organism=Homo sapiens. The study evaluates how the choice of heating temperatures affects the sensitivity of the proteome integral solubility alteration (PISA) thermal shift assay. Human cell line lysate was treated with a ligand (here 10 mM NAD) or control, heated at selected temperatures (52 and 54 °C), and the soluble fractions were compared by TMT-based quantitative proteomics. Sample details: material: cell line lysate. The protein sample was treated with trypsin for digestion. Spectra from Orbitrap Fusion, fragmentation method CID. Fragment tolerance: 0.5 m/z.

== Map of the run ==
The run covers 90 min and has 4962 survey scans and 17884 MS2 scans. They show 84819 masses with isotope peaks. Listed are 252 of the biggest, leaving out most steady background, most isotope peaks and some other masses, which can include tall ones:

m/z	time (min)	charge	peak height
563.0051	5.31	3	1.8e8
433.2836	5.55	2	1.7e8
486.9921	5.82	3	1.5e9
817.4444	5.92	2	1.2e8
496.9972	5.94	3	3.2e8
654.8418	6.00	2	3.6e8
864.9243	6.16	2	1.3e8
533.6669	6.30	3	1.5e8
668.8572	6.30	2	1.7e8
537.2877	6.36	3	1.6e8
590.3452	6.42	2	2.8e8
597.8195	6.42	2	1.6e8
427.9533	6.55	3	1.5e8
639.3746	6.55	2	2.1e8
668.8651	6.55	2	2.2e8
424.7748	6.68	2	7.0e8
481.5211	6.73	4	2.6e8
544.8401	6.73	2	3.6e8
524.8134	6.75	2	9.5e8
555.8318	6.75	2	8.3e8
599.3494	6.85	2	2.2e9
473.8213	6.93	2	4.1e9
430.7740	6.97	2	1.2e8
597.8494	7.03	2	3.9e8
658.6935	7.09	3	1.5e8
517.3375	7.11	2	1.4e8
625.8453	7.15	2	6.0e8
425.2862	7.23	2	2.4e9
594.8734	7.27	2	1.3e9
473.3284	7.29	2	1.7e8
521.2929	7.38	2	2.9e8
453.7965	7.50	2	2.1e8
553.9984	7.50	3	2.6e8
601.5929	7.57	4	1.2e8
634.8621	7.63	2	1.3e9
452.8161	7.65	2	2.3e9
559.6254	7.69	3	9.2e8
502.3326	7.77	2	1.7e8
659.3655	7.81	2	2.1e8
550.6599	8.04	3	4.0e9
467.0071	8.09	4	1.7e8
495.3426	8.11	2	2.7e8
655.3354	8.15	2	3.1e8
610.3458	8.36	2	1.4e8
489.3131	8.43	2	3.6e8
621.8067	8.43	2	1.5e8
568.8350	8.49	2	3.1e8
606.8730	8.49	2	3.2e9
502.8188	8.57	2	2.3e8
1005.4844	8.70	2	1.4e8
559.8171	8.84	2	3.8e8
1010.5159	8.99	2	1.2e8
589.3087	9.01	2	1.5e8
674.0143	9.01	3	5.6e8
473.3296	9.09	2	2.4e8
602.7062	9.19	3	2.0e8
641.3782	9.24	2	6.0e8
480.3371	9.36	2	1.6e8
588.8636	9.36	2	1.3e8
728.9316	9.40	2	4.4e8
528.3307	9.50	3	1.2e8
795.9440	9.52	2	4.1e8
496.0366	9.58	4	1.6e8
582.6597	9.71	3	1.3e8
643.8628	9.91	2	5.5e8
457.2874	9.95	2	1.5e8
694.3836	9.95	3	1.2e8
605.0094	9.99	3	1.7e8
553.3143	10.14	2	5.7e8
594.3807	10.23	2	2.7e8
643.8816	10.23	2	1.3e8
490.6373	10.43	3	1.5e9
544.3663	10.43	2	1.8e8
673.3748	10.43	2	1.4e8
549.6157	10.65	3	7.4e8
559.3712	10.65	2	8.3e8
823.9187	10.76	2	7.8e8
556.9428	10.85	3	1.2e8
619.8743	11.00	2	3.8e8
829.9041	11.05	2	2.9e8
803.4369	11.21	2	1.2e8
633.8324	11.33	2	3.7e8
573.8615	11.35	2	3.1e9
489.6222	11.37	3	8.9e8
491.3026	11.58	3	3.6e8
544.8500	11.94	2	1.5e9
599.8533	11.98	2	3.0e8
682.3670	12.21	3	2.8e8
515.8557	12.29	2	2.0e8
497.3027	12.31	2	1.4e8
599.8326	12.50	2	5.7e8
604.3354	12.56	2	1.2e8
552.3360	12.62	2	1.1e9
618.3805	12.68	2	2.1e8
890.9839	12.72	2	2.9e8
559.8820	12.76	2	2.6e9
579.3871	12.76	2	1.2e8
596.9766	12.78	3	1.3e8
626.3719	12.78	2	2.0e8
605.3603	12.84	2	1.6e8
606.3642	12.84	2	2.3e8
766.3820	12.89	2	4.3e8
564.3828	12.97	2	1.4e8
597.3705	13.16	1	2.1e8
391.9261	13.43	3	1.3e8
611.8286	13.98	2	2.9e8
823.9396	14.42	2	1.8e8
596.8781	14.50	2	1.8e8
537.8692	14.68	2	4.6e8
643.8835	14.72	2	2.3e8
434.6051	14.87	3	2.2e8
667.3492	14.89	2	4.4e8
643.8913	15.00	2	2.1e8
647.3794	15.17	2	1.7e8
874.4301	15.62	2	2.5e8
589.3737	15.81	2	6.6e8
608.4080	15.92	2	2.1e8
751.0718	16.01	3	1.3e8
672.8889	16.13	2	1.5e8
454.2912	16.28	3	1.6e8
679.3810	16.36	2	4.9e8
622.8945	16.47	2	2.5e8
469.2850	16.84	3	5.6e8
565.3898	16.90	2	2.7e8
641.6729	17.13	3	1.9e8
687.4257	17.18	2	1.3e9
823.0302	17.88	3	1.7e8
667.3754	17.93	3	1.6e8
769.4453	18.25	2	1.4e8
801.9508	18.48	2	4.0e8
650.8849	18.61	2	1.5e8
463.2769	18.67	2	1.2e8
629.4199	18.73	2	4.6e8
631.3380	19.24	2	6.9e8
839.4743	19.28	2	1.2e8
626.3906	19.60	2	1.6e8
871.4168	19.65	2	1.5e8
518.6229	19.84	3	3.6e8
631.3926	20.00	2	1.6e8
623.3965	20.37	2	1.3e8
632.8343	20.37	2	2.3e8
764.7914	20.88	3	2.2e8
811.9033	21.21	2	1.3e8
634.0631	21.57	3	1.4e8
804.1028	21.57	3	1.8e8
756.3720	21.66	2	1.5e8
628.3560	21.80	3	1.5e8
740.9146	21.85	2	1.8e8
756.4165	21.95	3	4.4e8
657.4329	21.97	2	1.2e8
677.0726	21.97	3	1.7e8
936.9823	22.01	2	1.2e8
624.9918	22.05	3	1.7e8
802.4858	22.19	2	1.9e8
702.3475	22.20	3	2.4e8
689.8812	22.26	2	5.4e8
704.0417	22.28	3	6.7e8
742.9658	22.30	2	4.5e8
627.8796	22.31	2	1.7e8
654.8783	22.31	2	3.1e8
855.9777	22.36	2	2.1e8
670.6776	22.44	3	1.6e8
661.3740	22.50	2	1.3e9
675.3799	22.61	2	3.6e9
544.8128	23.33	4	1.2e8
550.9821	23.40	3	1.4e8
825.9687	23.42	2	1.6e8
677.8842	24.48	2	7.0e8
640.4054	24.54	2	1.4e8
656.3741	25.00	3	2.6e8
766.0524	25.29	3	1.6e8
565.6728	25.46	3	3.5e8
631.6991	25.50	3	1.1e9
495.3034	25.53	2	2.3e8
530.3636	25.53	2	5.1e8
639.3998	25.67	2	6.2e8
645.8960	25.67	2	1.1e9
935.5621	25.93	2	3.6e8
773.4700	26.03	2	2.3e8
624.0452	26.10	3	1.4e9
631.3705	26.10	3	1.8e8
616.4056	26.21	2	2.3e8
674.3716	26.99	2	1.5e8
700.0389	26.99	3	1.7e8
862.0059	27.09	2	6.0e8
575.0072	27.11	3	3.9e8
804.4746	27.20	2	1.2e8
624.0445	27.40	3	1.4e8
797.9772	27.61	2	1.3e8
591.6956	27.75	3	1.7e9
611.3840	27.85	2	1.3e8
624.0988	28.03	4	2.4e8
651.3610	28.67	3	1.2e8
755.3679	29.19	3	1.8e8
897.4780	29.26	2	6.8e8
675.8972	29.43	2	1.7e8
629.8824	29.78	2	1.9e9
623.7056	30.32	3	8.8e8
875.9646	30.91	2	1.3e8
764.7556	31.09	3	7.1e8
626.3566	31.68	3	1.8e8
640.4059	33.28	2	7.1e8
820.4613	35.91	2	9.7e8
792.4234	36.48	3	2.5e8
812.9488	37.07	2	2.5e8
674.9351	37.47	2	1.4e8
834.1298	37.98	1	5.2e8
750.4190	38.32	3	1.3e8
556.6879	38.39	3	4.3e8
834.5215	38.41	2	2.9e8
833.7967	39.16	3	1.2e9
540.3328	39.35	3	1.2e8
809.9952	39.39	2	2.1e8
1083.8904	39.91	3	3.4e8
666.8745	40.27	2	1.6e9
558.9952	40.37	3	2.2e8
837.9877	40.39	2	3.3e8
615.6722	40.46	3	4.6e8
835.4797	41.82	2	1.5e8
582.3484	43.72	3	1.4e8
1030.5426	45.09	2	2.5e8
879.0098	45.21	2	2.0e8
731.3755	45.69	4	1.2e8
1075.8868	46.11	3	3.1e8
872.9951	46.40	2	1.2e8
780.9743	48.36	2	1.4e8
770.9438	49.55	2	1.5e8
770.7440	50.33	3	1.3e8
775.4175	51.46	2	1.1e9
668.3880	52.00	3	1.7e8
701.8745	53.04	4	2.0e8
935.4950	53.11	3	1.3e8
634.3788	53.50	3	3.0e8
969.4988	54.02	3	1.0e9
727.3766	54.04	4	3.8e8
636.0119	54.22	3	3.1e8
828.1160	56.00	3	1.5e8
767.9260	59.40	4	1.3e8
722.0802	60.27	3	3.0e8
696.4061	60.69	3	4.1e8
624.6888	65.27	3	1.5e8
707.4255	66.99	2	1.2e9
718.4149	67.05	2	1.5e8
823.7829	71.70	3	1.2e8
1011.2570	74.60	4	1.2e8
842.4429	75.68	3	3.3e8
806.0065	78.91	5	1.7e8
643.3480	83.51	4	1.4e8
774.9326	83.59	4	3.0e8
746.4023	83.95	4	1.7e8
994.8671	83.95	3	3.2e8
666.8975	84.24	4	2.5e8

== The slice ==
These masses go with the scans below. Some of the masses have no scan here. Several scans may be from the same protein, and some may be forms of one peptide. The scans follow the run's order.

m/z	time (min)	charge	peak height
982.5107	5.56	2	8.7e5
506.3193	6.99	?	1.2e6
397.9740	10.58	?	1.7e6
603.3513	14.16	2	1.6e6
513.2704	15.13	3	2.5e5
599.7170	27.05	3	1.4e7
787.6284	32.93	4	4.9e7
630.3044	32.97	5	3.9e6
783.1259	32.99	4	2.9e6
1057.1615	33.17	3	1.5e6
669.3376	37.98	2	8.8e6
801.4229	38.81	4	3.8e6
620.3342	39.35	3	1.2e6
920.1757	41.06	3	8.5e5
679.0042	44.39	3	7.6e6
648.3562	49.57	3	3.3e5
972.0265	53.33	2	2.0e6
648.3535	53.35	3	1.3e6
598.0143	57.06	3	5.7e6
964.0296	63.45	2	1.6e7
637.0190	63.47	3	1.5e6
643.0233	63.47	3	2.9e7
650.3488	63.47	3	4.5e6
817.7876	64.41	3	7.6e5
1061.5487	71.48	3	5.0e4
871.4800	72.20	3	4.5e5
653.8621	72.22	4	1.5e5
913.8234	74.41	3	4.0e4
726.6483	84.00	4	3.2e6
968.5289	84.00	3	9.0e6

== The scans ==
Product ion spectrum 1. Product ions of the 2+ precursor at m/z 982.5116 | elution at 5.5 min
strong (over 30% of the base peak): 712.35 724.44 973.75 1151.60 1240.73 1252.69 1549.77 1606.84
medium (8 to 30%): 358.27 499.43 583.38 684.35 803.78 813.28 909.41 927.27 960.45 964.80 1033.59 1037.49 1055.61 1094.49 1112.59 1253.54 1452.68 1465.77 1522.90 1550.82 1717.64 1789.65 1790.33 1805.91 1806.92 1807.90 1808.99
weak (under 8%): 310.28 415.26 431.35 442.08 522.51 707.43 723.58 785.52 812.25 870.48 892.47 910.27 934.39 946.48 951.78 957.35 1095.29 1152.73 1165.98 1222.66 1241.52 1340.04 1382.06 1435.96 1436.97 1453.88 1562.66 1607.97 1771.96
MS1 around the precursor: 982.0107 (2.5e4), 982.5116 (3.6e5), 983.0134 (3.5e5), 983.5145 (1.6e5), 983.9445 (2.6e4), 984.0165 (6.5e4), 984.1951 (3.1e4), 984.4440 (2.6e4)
First choice: (+229.16)-QGPAETGGQGQPQGPGLR [very high]
Marked peaks: 358.27 = b1 | 415.26 = b2 | 442.08 = y4 | 499.43 = y5 | 583.38 = b4 | 684.35 = a5 | 707.43 = y7-NH3 | 712.35 = b5 | 724.44 = y7 | 785.52 = a6 | 803.78 = y17^2 | 813.28 = b6 | 870.48 = b7 | 892.47 = y9-NH3 | 909.41 = y9 or b8-H2O | 927.27 = b8 | 973.75 = precursor-H2O^2 | 1037.49 = y10 | 1055.61 = b9 | 1094.49 = y11 or b10-H2O | 1112.59 = b10 | 1151.60 = y12 | 1152.73 = y12 13C | 1222.66 = b11-H2O | 1240.73 = b11 | 1252.69 = y13 | 1253.54 = y13 13C | 1452.68 = y15 | 1465.77 = b13 | 1522.90 = b14 | 1549.77 = y16 | 1550.82 = y16 13C | 1606.84 = y17 | 1607.97 = y17 13C | 1771.96 = b17-H2O

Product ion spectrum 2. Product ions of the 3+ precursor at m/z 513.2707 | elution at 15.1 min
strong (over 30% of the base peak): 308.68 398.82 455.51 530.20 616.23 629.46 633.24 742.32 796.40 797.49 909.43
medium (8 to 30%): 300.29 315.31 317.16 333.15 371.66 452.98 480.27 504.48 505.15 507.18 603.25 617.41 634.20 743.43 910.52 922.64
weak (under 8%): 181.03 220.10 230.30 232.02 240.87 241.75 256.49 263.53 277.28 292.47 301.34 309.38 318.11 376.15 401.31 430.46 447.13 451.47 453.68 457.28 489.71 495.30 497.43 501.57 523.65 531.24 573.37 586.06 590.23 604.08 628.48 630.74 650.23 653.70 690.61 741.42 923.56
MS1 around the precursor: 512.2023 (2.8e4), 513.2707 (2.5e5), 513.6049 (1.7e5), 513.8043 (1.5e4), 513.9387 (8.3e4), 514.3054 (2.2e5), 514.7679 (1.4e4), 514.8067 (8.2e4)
First choice: no peptide assigned

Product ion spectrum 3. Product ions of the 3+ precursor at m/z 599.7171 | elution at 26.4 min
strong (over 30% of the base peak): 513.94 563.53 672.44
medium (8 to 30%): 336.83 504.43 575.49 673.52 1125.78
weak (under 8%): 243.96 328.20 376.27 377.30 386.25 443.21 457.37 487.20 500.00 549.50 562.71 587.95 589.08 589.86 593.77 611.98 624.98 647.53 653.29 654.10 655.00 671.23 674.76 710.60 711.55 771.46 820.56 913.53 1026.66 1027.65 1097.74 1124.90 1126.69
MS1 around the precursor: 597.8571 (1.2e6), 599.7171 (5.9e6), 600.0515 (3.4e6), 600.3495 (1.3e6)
First choice: (+229.16)-DRLSLVLVPAQK(+229.16) [very high]
Marked peaks: 336.83 = y4^2 | 376.27 = y1 | 377.30 = y1 13C | 386.25 = y5^2 | 457.37 = b6^2 | 504.43 = y2 | 513.94 = b7^2 | 563.53 = b8^2 | 575.49 = y3 | 593.77 = precursor-H2O^3 | 611.98 = b9^2 | 647.53 = b10^2 | 672.44 = y4 | 673.52 = y4 13C | 711.55 = b11^2 | 771.46 = y5 | 913.53 = b6 | 1026.66 = b7 | 1027.65 = b7 13C | 1125.78 = b8 | 1126.69 = b8 13C

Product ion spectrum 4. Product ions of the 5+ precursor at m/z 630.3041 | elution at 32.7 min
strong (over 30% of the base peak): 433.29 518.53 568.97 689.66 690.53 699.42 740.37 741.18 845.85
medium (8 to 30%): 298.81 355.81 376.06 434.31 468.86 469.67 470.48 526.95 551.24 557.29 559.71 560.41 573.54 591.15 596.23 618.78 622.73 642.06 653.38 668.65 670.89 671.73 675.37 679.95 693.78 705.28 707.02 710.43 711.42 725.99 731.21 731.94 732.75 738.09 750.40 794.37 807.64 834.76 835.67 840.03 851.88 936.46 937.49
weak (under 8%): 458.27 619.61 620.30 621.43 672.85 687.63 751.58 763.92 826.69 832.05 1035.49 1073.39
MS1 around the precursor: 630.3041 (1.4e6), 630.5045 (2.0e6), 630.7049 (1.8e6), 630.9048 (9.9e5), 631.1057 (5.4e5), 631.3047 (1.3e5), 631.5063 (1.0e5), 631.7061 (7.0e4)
First choice: (+229.16)-EVYEGEVTELTPC(+57.02)ETENPMGGYGK(+229.16) [very high]
Marked peaks: 298.81 = y3^2 | 355.81 = y5^2 | 433.29 = y2 | 434.31 = y2 13C | 458.27 = b2 | 526.95 = y8^2 | 568.97 = b8^2 | 596.23 = y3 | 642.06 = y10^2 | 653.38 = y4 | 710.43 = y5 | 711.42 = y5 13C | 740.37 = b11^2 | 750.40 = b4 | 751.58 = b4 13C | 936.46 = b6 | 937.49 = b6 13C

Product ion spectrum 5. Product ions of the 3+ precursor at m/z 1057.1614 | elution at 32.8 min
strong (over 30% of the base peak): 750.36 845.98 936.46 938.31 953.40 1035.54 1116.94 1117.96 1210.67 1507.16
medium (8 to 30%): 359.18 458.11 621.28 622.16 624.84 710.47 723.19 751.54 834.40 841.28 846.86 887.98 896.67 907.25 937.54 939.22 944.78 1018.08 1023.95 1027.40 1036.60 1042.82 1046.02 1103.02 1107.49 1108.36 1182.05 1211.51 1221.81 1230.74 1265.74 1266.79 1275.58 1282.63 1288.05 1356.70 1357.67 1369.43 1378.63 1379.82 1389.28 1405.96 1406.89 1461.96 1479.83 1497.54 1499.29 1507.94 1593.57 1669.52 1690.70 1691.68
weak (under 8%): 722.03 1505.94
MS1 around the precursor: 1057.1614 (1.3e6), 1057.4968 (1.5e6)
Against scan 4, the neutral mass is about 21.98 Da heavier. Recurring here: that scan's b4, b6 and y5.
First choice: (+229.16)-EVYEGEVTELTPC(+57.02)ETENPMGGYGK(+229.16), carrying a sodium ion in place of a proton (+21.982 Da) at an undetermined site [high]
Marked peaks: 359.18 = b1 | 621.28 = b3 | 622.16 = b3 13C | 710.47 = y5 | 750.36 = b4 | 751.54 = b4 13C | 845.98 = y13^2 | 896.67 = y14^2 | 936.46 = b6 | 937.54 = b6 13C | 938.31 = y7 | 939.22 = y7 13C | 953.40 = y15^2 | 1035.54 = b7 | 1036.60 = b7 13C | 1107.49 = b17-H2O^2 | 1116.94 = b17^2 | 1117.96 = y18^2 | 1182.05 = y19^2 | 1210.67 = y20^2 | 1230.74 = b19^2 | 1282.63 = y10 | 1288.05 = b21^2 | 1356.70 = y22^2 | 1369.43 = b22^2 | 1378.63 = b10 | 1379.82 = b10 13C | 1479.83 = b11 | 1593.57 = y12 | 1690.70 = y13 | 1691.68 = y13 13C

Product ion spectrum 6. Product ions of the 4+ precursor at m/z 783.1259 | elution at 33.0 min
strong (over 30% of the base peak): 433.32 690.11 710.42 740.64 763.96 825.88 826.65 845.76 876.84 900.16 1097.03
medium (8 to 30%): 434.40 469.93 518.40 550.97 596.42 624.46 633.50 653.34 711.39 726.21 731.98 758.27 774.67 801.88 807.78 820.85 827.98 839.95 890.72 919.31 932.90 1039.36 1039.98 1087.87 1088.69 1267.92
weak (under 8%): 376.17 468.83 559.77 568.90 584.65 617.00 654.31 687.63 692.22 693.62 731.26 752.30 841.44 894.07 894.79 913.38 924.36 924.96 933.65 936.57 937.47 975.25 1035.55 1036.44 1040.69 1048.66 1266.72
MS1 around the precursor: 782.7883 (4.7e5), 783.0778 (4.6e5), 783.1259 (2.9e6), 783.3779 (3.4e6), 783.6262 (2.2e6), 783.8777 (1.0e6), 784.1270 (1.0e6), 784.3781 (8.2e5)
First choice: (+229.16)-EVYEGEVTELTPC(+57.02)ET(-18.01)ENPMGGYGK(+229.16) [low] or (+229.16)-EVYEGEVTELTPC(+57.02)E(-18.01)TENPMGGYGK(+229.16) [very low] or (+229.16)-EVYEGEVTELT(-18.01)PC(+57.02)ETENPMGGYGK(+229.16) [very low] or (+229.16)-EVYEGEVTELTPC(+57.02)ETE(-18.01)NPMGGYGK(+229.16) [very low]
Too few site-determining ions to place the modification firmly.
Marked peaks (best match): 433.32 = y2 | 434.40 = y2 13C | 469.93 = y7^2 | 596.42 = y3 | 653.34 = y4 | 654.31 = y4 13C | 690.11 = b10^2 | 710.42 = y5 | 711.39 = y5 13C | 740.64 = b11^2 | 825.88 = y13^2 | 841.44 = y6 | 876.84 = y14^2 | 932.90 = y15^2 | 936.57 = b6 | 937.47 = b6 13C | 1267.92 = b21^2

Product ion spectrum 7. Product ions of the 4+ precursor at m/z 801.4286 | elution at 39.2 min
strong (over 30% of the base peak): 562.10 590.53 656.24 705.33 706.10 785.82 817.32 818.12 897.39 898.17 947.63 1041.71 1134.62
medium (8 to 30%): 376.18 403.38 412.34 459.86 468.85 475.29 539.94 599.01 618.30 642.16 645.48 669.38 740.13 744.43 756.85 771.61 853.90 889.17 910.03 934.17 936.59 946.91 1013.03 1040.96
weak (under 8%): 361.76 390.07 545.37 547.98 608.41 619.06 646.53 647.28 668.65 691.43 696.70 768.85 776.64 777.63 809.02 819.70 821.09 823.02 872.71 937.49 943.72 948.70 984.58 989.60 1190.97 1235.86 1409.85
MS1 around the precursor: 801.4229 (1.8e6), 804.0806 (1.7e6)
First choice: (+229.16)-QLHNTLWGMVC(+57.02)PAETPEGHAVGLVK(+229.16) [very high]
Marked peaks: 361.76 = b4^2 | 376.18 = y1 | 412.34 = b5^2 | 468.85 = b6^2 | 475.29 = y2 | 545.37 = y14^3 | 562.10 = b7^2 | 590.53 = b8^2 | 599.01 = y15^3 | 608.41 = b3 | 618.30 = y10^2 | 645.48 = y4 | 646.53 = y4 13C | 656.24 = b9^2 | 669.38 = y11^2 or y17-H2O^3 | 705.33 = b10^2 or b4-NH3 | 744.43 = y5 | 768.85 = y13^2 | 785.82 = b11^2 | 817.32 = y14^2 | 897.39 = y15^2 | 934.17 = b14^2 | 936.59 = b6 | 937.49 = b6 13C | 946.91 = y16^2 | 984.58 = b15^2 | 1040.96 = y18^2 | 1190.97 = y20^2 | 1235.86 = y10 | 1409.85 = b10

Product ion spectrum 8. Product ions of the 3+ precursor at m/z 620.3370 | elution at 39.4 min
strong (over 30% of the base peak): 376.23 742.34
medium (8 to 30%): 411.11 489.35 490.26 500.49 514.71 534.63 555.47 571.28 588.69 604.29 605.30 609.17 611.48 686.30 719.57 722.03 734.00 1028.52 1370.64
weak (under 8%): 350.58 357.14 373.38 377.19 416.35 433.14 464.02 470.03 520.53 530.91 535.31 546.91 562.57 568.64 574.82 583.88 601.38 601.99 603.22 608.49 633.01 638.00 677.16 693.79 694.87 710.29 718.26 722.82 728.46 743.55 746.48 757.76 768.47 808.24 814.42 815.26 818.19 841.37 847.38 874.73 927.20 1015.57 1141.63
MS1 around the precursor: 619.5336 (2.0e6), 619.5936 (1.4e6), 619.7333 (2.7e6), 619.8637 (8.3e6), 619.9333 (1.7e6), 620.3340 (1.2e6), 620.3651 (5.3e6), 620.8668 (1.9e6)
First choice: NLELNDDTILNDIK(+229.16) [very high]
Marked peaks: 357.14 = b3 | 376.23 = y1 | 377.19 = y1 13C | 416.35 = y5^2 | 489.35 = y2 | 514.71 = b9^2 | 571.28 = b10^2 | 604.29 = y3 | 686.30 = b12^2 or y10-H2O^2 | 742.34 = b13^2 | 814.42 = b7 | 815.26 = b7 13C | 1028.52 = b9 | 1141.63 = b10 | 1370.64 = b12

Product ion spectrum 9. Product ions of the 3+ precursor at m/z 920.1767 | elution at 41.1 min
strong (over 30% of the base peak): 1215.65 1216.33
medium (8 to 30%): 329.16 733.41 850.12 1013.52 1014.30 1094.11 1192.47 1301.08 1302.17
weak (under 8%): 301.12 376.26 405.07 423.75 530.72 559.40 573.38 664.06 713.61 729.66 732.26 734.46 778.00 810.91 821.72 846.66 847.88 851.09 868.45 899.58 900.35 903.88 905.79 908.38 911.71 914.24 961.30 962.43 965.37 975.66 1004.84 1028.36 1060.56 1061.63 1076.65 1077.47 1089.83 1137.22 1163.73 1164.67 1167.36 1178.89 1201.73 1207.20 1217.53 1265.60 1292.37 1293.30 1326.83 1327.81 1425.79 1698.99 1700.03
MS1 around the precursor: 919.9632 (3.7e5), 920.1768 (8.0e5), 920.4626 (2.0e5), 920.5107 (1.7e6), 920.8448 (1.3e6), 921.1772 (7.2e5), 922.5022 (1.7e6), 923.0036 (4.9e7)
First choice: (+229.16)-VPFC(+57.02)PMVGSEVYSTEIK(+229.16)K(+229.16) [very high]
Marked peaks: 329.16 = b1 | 376.26 = y1 | 423.75 = y3^2 | 573.38 = b3 | 664.06 = y7^2 | 713.61 = y8^2 | 733.41 = b4 | 734.46 = b4 13C | 821.72 = y10^2 | 846.66 = y3 | 850.12 = y11^2 | 899.58 = y12^2 | 975.66 = y4 | 1013.52 = b16^2 or y14^2 | 1060.56 = b7 | 1061.63 = b7 13C | 1076.65 = y5 | 1077.47 = y5 13C | 1163.73 = y6 | 1164.67 = y6 13C | 1167.36 = y16^2 | 1192.47 = b17^2 | 1215.65 = y17^2 | 1326.83 = y7 | 1327.81 = y7 13C | 1425.79 = y8 | 1698.99 = y11 | 1700.03 = y11 13C

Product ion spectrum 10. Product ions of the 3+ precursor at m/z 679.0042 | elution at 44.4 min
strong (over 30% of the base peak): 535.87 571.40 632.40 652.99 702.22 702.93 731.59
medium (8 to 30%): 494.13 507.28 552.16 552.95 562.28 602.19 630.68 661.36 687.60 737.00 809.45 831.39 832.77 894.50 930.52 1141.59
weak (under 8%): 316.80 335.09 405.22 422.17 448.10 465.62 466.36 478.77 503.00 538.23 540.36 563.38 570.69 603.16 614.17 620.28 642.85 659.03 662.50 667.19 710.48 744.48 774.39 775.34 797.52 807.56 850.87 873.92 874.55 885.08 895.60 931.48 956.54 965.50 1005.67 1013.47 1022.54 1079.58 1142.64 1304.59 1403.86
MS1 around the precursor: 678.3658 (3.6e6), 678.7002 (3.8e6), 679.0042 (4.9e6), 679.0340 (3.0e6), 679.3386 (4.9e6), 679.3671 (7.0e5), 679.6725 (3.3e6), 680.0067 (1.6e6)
First choice: (+229.16)-DMAYVFGGAYVPLSC(+57.02)R [very high]
Marked peaks: 316.80 = y5^2 | 335.09 = y2 | 422.17 = y3 | 507.28 = b7^2 | 535.87 = b8^2 | 540.36 = y10^2 | 562.28 = b9-H2O^2 | 571.40 = b9^2 | 632.40 = y5 | 652.99 = b10^2 | 702.22 = b11^2 | 710.48 = b4 | 731.59 = y6 | 807.56 = b13^2 | 809.45 = b5 | 894.50 = y7 | 895.60 = y7 13C | 956.54 = b6 | 965.50 = y8 | 1013.47 = b7 | 1022.54 = y9 | 1079.58 = y10 | 1141.59 = b9 | 1142.64 = b9 13C | 1304.59 = b10 | 1403.86 = b11

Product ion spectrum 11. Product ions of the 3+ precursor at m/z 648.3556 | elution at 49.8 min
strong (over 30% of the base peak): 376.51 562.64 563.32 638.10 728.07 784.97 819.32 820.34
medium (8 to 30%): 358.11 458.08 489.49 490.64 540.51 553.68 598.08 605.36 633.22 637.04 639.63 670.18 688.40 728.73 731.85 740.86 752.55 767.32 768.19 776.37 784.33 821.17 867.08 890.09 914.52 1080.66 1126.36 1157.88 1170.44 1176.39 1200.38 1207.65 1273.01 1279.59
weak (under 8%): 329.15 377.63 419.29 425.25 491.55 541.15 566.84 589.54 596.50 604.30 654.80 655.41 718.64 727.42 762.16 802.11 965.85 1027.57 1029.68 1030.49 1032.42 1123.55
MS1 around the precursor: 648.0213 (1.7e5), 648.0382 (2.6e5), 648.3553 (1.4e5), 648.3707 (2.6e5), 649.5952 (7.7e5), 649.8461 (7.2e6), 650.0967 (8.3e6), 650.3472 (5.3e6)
First choice: (+229.16)-VMEVMPLM(+15.99)YDLK(+229.16) [very high]
Marked peaks: 329.15 = b1 | 376.51 = y1 | 377.63 = y1 13C | 458.08 = y5^2 | 489.49 = y2 | 562.64 = y7^2 | 604.30 = y3 | 688.40 = b4 | 728.07 = b10^2 | 767.32 = y4 | 784.33 = b11^2 | 819.32 = b5 | 820.34 = b5 13C | 914.52 = y5 | 1027.57 = y6 | 1029.68 = b7

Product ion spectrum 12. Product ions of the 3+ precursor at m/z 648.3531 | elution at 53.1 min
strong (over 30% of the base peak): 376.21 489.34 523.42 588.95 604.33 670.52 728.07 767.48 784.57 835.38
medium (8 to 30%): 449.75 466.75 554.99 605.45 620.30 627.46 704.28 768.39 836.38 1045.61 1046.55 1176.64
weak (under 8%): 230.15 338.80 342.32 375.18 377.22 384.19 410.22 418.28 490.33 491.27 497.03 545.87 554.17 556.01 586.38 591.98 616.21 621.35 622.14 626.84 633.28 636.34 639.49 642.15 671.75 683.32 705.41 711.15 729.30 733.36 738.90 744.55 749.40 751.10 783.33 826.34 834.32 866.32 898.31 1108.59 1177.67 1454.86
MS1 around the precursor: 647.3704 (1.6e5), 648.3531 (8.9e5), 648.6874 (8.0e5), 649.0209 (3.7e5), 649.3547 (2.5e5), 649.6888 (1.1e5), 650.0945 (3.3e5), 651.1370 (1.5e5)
The same precursor as scan 11, but 3 min later. A modification may sit on another residue here, which would move the fragments between the two sites. Shared peaks include scan 11's b10^2, b11^2, y1, y2, y3 and y4.
First choice: (+229.16)-VM(+15.99)EVMPLMYDLK(+229.16) [very high]
Marked peaks: 376.21 = y1 | 377.22 = y1 13C | 384.19 = y4^2 | 449.75 = y5^2 | 466.75 = b6^2 | 489.34 = y2 | 490.33 = y2 13C | 523.42 = b7^2 | 545.87 = y7-H2O^2 | 554.99 = y7^2 | 586.38 = y3-H2O | 588.95 = b8^2 | 604.33 = y3 | 605.45 = y3 13C | 620.30 = y8^2 | 670.52 = b9^2 | 704.28 = b4 | 705.41 = b4 13C | 728.07 = b10^2 | 749.40 = y4-H2O | 767.48 = y4 | 768.39 = y4 13C | 784.57 = b11^2 | 835.38 = b5 | 836.38 = b5 13C | 1045.61 = b7 | 1046.55 = b7 13C | 1108.59 = y7 | 1176.64 = b8 | 1177.67 = b8 13C

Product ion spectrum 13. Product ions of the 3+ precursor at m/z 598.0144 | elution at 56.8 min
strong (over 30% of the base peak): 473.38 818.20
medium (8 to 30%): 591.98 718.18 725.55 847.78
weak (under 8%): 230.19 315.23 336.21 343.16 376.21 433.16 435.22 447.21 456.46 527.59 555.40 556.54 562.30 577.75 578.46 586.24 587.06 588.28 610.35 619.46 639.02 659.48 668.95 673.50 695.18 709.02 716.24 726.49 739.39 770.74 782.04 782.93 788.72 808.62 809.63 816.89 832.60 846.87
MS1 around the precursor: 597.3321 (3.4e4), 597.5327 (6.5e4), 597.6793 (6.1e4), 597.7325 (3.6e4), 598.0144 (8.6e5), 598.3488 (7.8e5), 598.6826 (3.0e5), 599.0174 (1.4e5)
First choice: (+229.16)-LLVYEALEYAK(+229.16) and a sodium ion in place of a proton (+21.982 Da), position not fixed by the fragments [high]
Marked peaks: 343.16 = b1 | 376.21 = y1 | 456.46 = b2 | 473.38 = y6^2 | 555.40 = b3 | 556.54 = b3 13C | 591.98 = b8^2 | 610.35 = y3 | 668.95 = y9^2 | 709.02 = b10^2 | 718.18 = b4 | 725.55 = y10^2 | 847.78 = b5

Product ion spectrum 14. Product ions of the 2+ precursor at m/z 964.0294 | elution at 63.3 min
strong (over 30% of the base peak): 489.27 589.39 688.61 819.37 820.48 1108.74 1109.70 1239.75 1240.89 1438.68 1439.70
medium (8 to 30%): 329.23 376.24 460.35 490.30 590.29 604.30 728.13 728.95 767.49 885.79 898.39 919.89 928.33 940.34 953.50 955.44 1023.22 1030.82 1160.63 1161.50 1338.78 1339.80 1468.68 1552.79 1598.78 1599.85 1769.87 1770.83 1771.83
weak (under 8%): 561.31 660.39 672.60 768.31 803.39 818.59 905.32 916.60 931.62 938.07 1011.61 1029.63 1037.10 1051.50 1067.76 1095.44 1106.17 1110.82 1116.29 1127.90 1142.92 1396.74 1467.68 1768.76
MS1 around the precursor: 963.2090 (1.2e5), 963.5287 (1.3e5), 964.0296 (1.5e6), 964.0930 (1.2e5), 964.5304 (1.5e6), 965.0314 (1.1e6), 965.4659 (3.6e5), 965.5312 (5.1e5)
Against scan 12, this peptide measures about 15.99 Da lighter. Recurring here: that scan's y1, y2, y3, y4 and y7. Moved by the same mass: that scan's b4 to 688.61, b5 to 819.37, b7 to 1029.63, b8 to 1160.63.
First choice: (+229.16)-VMEVMPLMYDLK(+229.16) [very high]
Marked peaks: 329.23 = b1 | 376.24 = y1 | 460.35 = b2 | 489.27 = y2 | 490.30 = y2 13C | 561.31 = a3 | 589.39 = b3 | 590.29 = b3 13C | 604.30 = y3 | 660.39 = a4 | 688.61 = b4 | 767.49 = y4 | 768.31 = y4 13C | 819.37 = b5 | 898.39 = y5 | 916.60 = b6 | 1029.63 = b7 | 1108.74 = y7 | 1109.70 = y7 13C | 1160.63 = b8 | 1239.75 = y8 | 1240.89 = y8 13C | 1338.78 = y9 | 1438.68 = b10 | 1439.70 = b10 13C | 1467.68 = y10 | 1598.78 = y11

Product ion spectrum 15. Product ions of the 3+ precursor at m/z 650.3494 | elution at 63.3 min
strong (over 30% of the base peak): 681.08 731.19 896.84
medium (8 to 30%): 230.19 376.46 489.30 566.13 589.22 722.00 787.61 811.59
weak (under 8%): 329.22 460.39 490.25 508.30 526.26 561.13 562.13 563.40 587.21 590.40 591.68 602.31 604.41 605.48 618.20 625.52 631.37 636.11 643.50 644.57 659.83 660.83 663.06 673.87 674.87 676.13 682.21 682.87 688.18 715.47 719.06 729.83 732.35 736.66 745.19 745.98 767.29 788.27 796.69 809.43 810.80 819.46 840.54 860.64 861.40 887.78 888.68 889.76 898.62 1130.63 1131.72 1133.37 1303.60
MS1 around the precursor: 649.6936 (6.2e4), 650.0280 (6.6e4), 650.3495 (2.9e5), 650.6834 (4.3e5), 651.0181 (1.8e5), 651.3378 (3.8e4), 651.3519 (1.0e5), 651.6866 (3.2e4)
First choice: none found

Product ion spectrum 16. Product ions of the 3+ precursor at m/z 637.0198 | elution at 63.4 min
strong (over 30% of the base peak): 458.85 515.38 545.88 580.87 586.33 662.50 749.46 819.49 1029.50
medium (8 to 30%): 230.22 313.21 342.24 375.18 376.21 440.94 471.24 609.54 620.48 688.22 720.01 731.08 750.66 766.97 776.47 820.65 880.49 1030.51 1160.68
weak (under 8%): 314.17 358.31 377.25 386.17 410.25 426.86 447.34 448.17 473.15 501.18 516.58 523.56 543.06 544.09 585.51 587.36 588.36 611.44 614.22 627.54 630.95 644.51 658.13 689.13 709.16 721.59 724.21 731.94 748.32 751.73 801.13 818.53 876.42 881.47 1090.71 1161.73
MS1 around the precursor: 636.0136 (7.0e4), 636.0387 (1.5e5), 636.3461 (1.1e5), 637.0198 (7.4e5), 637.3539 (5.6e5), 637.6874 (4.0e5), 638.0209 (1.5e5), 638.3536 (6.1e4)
First choice: (+229.16)-VMEVMPLMYD(-18.01)LK(+229.16) [very low]
Marked peaks: 358.31 = y1-H2O | 375.18 = y4^2 | 376.21 = y1 | 377.25 = y1 13C | 440.94 = y5^2 | 458.85 = b6^2 | 471.24 = y2-H2O | 515.38 = b7^2 | 545.88 = y7^2 | 580.87 = b8^2 | 586.33 = y3 | 587.36 = y3 13C | 611.44 = y8^2 | 662.50 = b9^2 | 688.22 = b4 | 689.13 = b4 13C | 749.46 = y4 | 750.66 = y4 13C | 819.49 = b5 | 820.65 = b5 13C | 880.49 = y5 | 881.47 = y5 13C | 1029.50 = b7 | 1030.51 = b7 13C | 1090.71 = y7 | 1160.68 = b8 | 1161.73 = b8 13C

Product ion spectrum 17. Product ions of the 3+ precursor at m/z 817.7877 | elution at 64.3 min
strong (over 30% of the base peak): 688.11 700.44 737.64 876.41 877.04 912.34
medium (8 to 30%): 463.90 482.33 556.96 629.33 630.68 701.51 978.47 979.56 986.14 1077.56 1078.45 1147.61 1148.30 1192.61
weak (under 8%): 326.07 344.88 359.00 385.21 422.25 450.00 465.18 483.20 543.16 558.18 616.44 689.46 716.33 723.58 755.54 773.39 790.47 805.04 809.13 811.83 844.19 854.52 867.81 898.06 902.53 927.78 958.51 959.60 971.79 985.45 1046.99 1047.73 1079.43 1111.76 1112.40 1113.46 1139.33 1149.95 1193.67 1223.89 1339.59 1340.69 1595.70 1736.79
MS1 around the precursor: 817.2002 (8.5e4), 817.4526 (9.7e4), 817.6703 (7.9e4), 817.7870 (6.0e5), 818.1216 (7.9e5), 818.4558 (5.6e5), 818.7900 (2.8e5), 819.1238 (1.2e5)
First choice: (+229.16)-EK(+229.16)PLWFDVYDAFPPLR [very high]
Marked peaks: 385.21 = y3 | 463.90 = b4^2 | 465.18 = y4-NH3 | 482.33 = y4 | 483.20 = y4 13C | 556.96 = b5^2 | 629.33 = y5 | 630.68 = b6^2 | 688.11 = b7^2 | 700.44 = y6 | 701.51 = y6 13C | 716.33 = b2 | 737.64 = b8^2 | 876.41 = b10^2 | 912.34 = b11^2 | 978.47 = y8 | 979.56 = y8 13C | 985.45 = b12^2 | 1046.99 = y15^2 | 1077.56 = y9 | 1078.45 = y9 13C | 1139.33 = b15^2 | 1192.61 = y10 | 1193.67 = y10 13C | 1339.59 = y11 | 1340.69 = y11 13C

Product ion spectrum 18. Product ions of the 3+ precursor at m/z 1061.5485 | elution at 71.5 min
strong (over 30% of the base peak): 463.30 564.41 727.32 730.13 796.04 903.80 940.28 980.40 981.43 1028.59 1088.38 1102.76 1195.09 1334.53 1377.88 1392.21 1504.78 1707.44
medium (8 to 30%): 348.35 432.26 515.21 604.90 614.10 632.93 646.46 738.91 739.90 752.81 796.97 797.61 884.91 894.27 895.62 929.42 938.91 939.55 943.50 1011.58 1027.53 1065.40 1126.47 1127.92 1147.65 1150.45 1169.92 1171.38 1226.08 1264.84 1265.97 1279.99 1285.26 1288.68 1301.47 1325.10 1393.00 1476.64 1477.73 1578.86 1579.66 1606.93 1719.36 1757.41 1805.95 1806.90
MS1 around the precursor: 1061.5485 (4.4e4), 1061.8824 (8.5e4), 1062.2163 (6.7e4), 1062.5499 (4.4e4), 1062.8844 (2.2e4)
First choice: (+229.16)-AVDVLSELSYAPMTPDHFPSLFC(+57.02)K(+229.16) [very high]
Marked peaks: 515.21 = b3 | 564.41 = y7^2 or y12-H2O^3 | 614.10 = b4 | 632.93 = y8^2 | 727.32 = b5 | 738.91 = y10^2 | 903.80 = y13^2 | 938.91 = y14^2 | 943.50 = b7 | 980.40 = y6 | 1011.58 = y15-H2O^2 | 1028.59 = b17^2 | 1150.45 = b19^2 | 1285.26 = y20^2 | 1288.68 = b10-H2O | 1334.53 = y21^2 | 1377.88 = b11 | 1392.21 = y22^2 | 1476.64 = y10 | 1477.73 = y10 13C | 1805.95 = y13

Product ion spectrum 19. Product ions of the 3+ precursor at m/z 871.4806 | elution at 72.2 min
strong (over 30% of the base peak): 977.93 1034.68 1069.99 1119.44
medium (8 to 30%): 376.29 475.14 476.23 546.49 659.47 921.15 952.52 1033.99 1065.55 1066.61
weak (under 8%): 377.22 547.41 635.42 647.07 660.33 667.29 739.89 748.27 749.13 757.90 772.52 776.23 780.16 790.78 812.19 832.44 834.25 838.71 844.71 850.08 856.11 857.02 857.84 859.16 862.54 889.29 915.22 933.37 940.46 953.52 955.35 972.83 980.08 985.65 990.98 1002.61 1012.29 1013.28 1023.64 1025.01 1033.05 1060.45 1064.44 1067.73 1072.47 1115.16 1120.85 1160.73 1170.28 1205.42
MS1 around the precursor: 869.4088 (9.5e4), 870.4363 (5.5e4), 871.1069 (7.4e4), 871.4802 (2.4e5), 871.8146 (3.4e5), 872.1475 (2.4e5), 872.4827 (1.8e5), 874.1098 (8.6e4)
First choice: (+229.16)-EEFIGFLPYEADAEILAVK(+229.16) [very high]
Marked peaks: 376.29 = y1 | 377.22 = y1 13C | 475.14 = y2 | 476.23 = y2 13C | 546.49 = y3 | 547.41 = y3 13C | 659.47 = y4 | 660.33 = y4 13C | 772.52 = y5 | 921.15 = b14^2 | 952.52 = b6 | 953.52 = b6 13C | 977.93 = b15^2 | 1033.99 = b16^2 | 1065.55 = b7 | 1069.99 = b17^2 | 1119.44 = b18^2

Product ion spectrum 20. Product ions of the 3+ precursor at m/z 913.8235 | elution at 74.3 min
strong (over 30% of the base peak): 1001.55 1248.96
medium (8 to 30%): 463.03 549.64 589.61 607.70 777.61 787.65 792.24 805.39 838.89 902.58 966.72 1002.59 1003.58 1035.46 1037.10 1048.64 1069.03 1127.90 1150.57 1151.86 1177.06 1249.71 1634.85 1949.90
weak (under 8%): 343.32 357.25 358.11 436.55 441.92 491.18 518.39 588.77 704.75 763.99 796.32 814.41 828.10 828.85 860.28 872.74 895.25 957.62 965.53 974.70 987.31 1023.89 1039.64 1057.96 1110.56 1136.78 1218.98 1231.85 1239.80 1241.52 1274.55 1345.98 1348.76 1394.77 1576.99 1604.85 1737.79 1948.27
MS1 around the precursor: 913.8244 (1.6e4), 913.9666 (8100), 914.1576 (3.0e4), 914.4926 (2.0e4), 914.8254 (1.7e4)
First choice: (+229.16)-LSSSFGNLDPFGTGQPLPPLQIPQ [high]
Marked peaks: 343.32 = b1 | 357.25 = y3 | 792.24 = y7 | 796.32 = b14-H2O^2 | 805.39 = b14^2 | 860.28 = b15-H2O^2 | 965.53 = b17-H2O^2 | 974.70 = b17^2 | 1035.46 = b8 | 1127.90 = b20^2 | 1150.57 = b9 | 1239.80 = b22-H2O^2 | 1248.96 = b22^2 | 1394.77 = b11 | 1737.79 = b15

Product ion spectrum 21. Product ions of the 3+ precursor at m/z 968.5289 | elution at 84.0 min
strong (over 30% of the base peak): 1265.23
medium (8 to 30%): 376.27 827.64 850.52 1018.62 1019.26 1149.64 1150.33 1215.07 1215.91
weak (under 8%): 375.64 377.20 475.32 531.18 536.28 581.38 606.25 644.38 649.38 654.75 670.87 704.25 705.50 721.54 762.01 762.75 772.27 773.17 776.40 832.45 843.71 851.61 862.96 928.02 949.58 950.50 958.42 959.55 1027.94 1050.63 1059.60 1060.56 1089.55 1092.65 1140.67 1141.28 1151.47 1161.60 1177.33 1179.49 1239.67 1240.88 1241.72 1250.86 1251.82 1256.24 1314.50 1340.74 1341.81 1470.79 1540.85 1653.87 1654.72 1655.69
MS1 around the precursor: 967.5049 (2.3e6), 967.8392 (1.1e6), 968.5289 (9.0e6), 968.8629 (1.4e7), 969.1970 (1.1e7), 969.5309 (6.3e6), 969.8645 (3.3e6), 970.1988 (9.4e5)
First choice: (+229.16)-AETIQADTPALSLIAETVEDMVK(+229.16) [very high]
Marked peaks: 376.27 = y1 | 377.20 = y1 13C | 475.32 = y2 | 644.38 = b4 | 705.50 = b12-H2O^2 | 721.54 = y4 | 762.01 = b13-H2O^2 | 827.64 = b14^2 | 850.52 = y5 | 851.61 = y5 13C | 862.96 = b15^2 | 949.58 = y6 | 950.50 = y6 13C | 1018.62 = b18-H2O^2 | 1050.63 = y7 | 1059.60 = b8 | 1060.56 = b8 13C | 1149.64 = b20^2 | 1215.07 = b21^2 | 1340.74 = b11 | 1341.81 = b11 13C | 1540.85 = b13 | 1653.87 = b14 | 1654.72 = b14 13C

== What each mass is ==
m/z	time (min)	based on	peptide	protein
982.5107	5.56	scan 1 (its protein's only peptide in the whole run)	(+229.16)-QGPAETGGQGQPQGPGLR	SCO2 (rests on one peptide)
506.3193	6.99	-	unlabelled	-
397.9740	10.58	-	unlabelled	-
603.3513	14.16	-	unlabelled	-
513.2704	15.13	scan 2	unlabelled	-
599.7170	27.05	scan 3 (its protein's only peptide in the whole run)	(+229.16)-DRLSLVLVPAQK(+229.16)	CDCP1 (rests on one peptide)
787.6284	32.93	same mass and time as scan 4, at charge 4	(+229.16)-EVYEGEVTELTPC(+57.02)ETENPMGGYGK(+229.16)	RUVBL1
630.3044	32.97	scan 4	(+229.16)-EVYEGEVTELTPC(+57.02)ETENPMGGYGK(+229.16)	RUVBL1
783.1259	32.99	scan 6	(+229.16)-EVYEGEVTELTPC(+57.02)ET(-18.01)ENPMGGYGK(+229.16) (site uncertain)	RUVBL1
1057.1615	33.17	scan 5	(+229.16)-EVYEGEVTELTPC(+57.02)ETENPMGGYGK(+229.16) with a sodium ion in place of a proton (+21.982 Da) (unlocalised)	RUVBL1
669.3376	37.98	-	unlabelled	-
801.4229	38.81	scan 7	(+229.16)-QLHNTLWGMVC(+57.02)PAETPEGHAVGLVK(+229.16)	POLR2B
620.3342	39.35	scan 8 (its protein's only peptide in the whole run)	NLELNDDTILNDIK(+229.16)	TTC27 (rests on one peptide)
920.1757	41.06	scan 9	(+229.16)-VPFC(+57.02)PMVGSEVYSTEIK(+229.16)K(+229.16)	RUVBL1
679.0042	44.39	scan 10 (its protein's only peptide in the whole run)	(+229.16)-DMAYVFGGAYVPLSC(+57.02)R	VPS33B (rests on one peptide)
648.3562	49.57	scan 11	(+229.16)-VMEVMPLM(+15.99)YDLK(+229.16)	PDPR
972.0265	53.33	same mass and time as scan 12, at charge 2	(+229.16)-VM(+15.99)EVMPLMYDLK(+229.16)	PDPR
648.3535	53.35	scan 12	(+229.16)-VM(+15.99)EVMPLMYDLK(+229.16)	PDPR
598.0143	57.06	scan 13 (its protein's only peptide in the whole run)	(+229.16)-LLVYEALEYAK(+229.16) plus a sodium ion in place of a proton (+21.982 Da), site not determined	RMDN1 (rests on one peptide)
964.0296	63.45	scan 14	(+229.16)-VMEVMPLMYDLK(+229.16)	PDPR
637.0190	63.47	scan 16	(+229.16)-VMEVMPLMYD(-18.01)LK(+229.16) (only a guess)	PDPR, if the peptide is right
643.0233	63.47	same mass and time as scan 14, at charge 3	(+229.16)-VMEVMPLMYDLK(+229.16)	PDPR
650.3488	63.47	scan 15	unlabelled	-
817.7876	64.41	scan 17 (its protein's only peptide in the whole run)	(+229.16)-EK(+229.16)PLWFDVYDAFPPLR	MRPS23 (rests on one peptide)
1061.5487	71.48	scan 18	(+229.16)-AVDVLSELSYAPMTPDHFPSLFC(+57.02)K(+229.16)	PDPR
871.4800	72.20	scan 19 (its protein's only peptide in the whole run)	(+229.16)-EEFIGFLPYEADAEILAVK(+229.16)	THAP12 (rests on one peptide)
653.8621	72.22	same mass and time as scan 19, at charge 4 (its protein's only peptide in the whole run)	(+229.16)-EEFIGFLPYEADAEILAVK(+229.16)	THAP12 (rests on one peptide)
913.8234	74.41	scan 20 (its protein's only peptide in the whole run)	(+229.16)-LSSSFGNLDPFGTGQPLPPLQIPQ	SEC31A (rests on one peptide)
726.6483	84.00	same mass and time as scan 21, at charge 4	(+229.16)-AETIQADTPALSLIAETVEDMVK(+229.16)	MED1
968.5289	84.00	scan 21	(+229.16)-AETIQADTPALSLIAETVEDMVK(+229.16)	MED1

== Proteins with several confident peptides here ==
- Scans 4, 5, 6 and 9: 2 peptides of RuvB-like 1 (RUVBL1, Q9Y265). These scans cover residues 91-108 and 129-152 of its 456 residues.
- Scans 11, 12, 14 and 18: 2 peptides of Pyruvate dehydrogenase phosphatase regulatory subunit, mitochondrial (PDPR, Q8NCN5). These scans cover residues 434-445 and 631-654 of its 879 residues. Scan 16 may belong here too.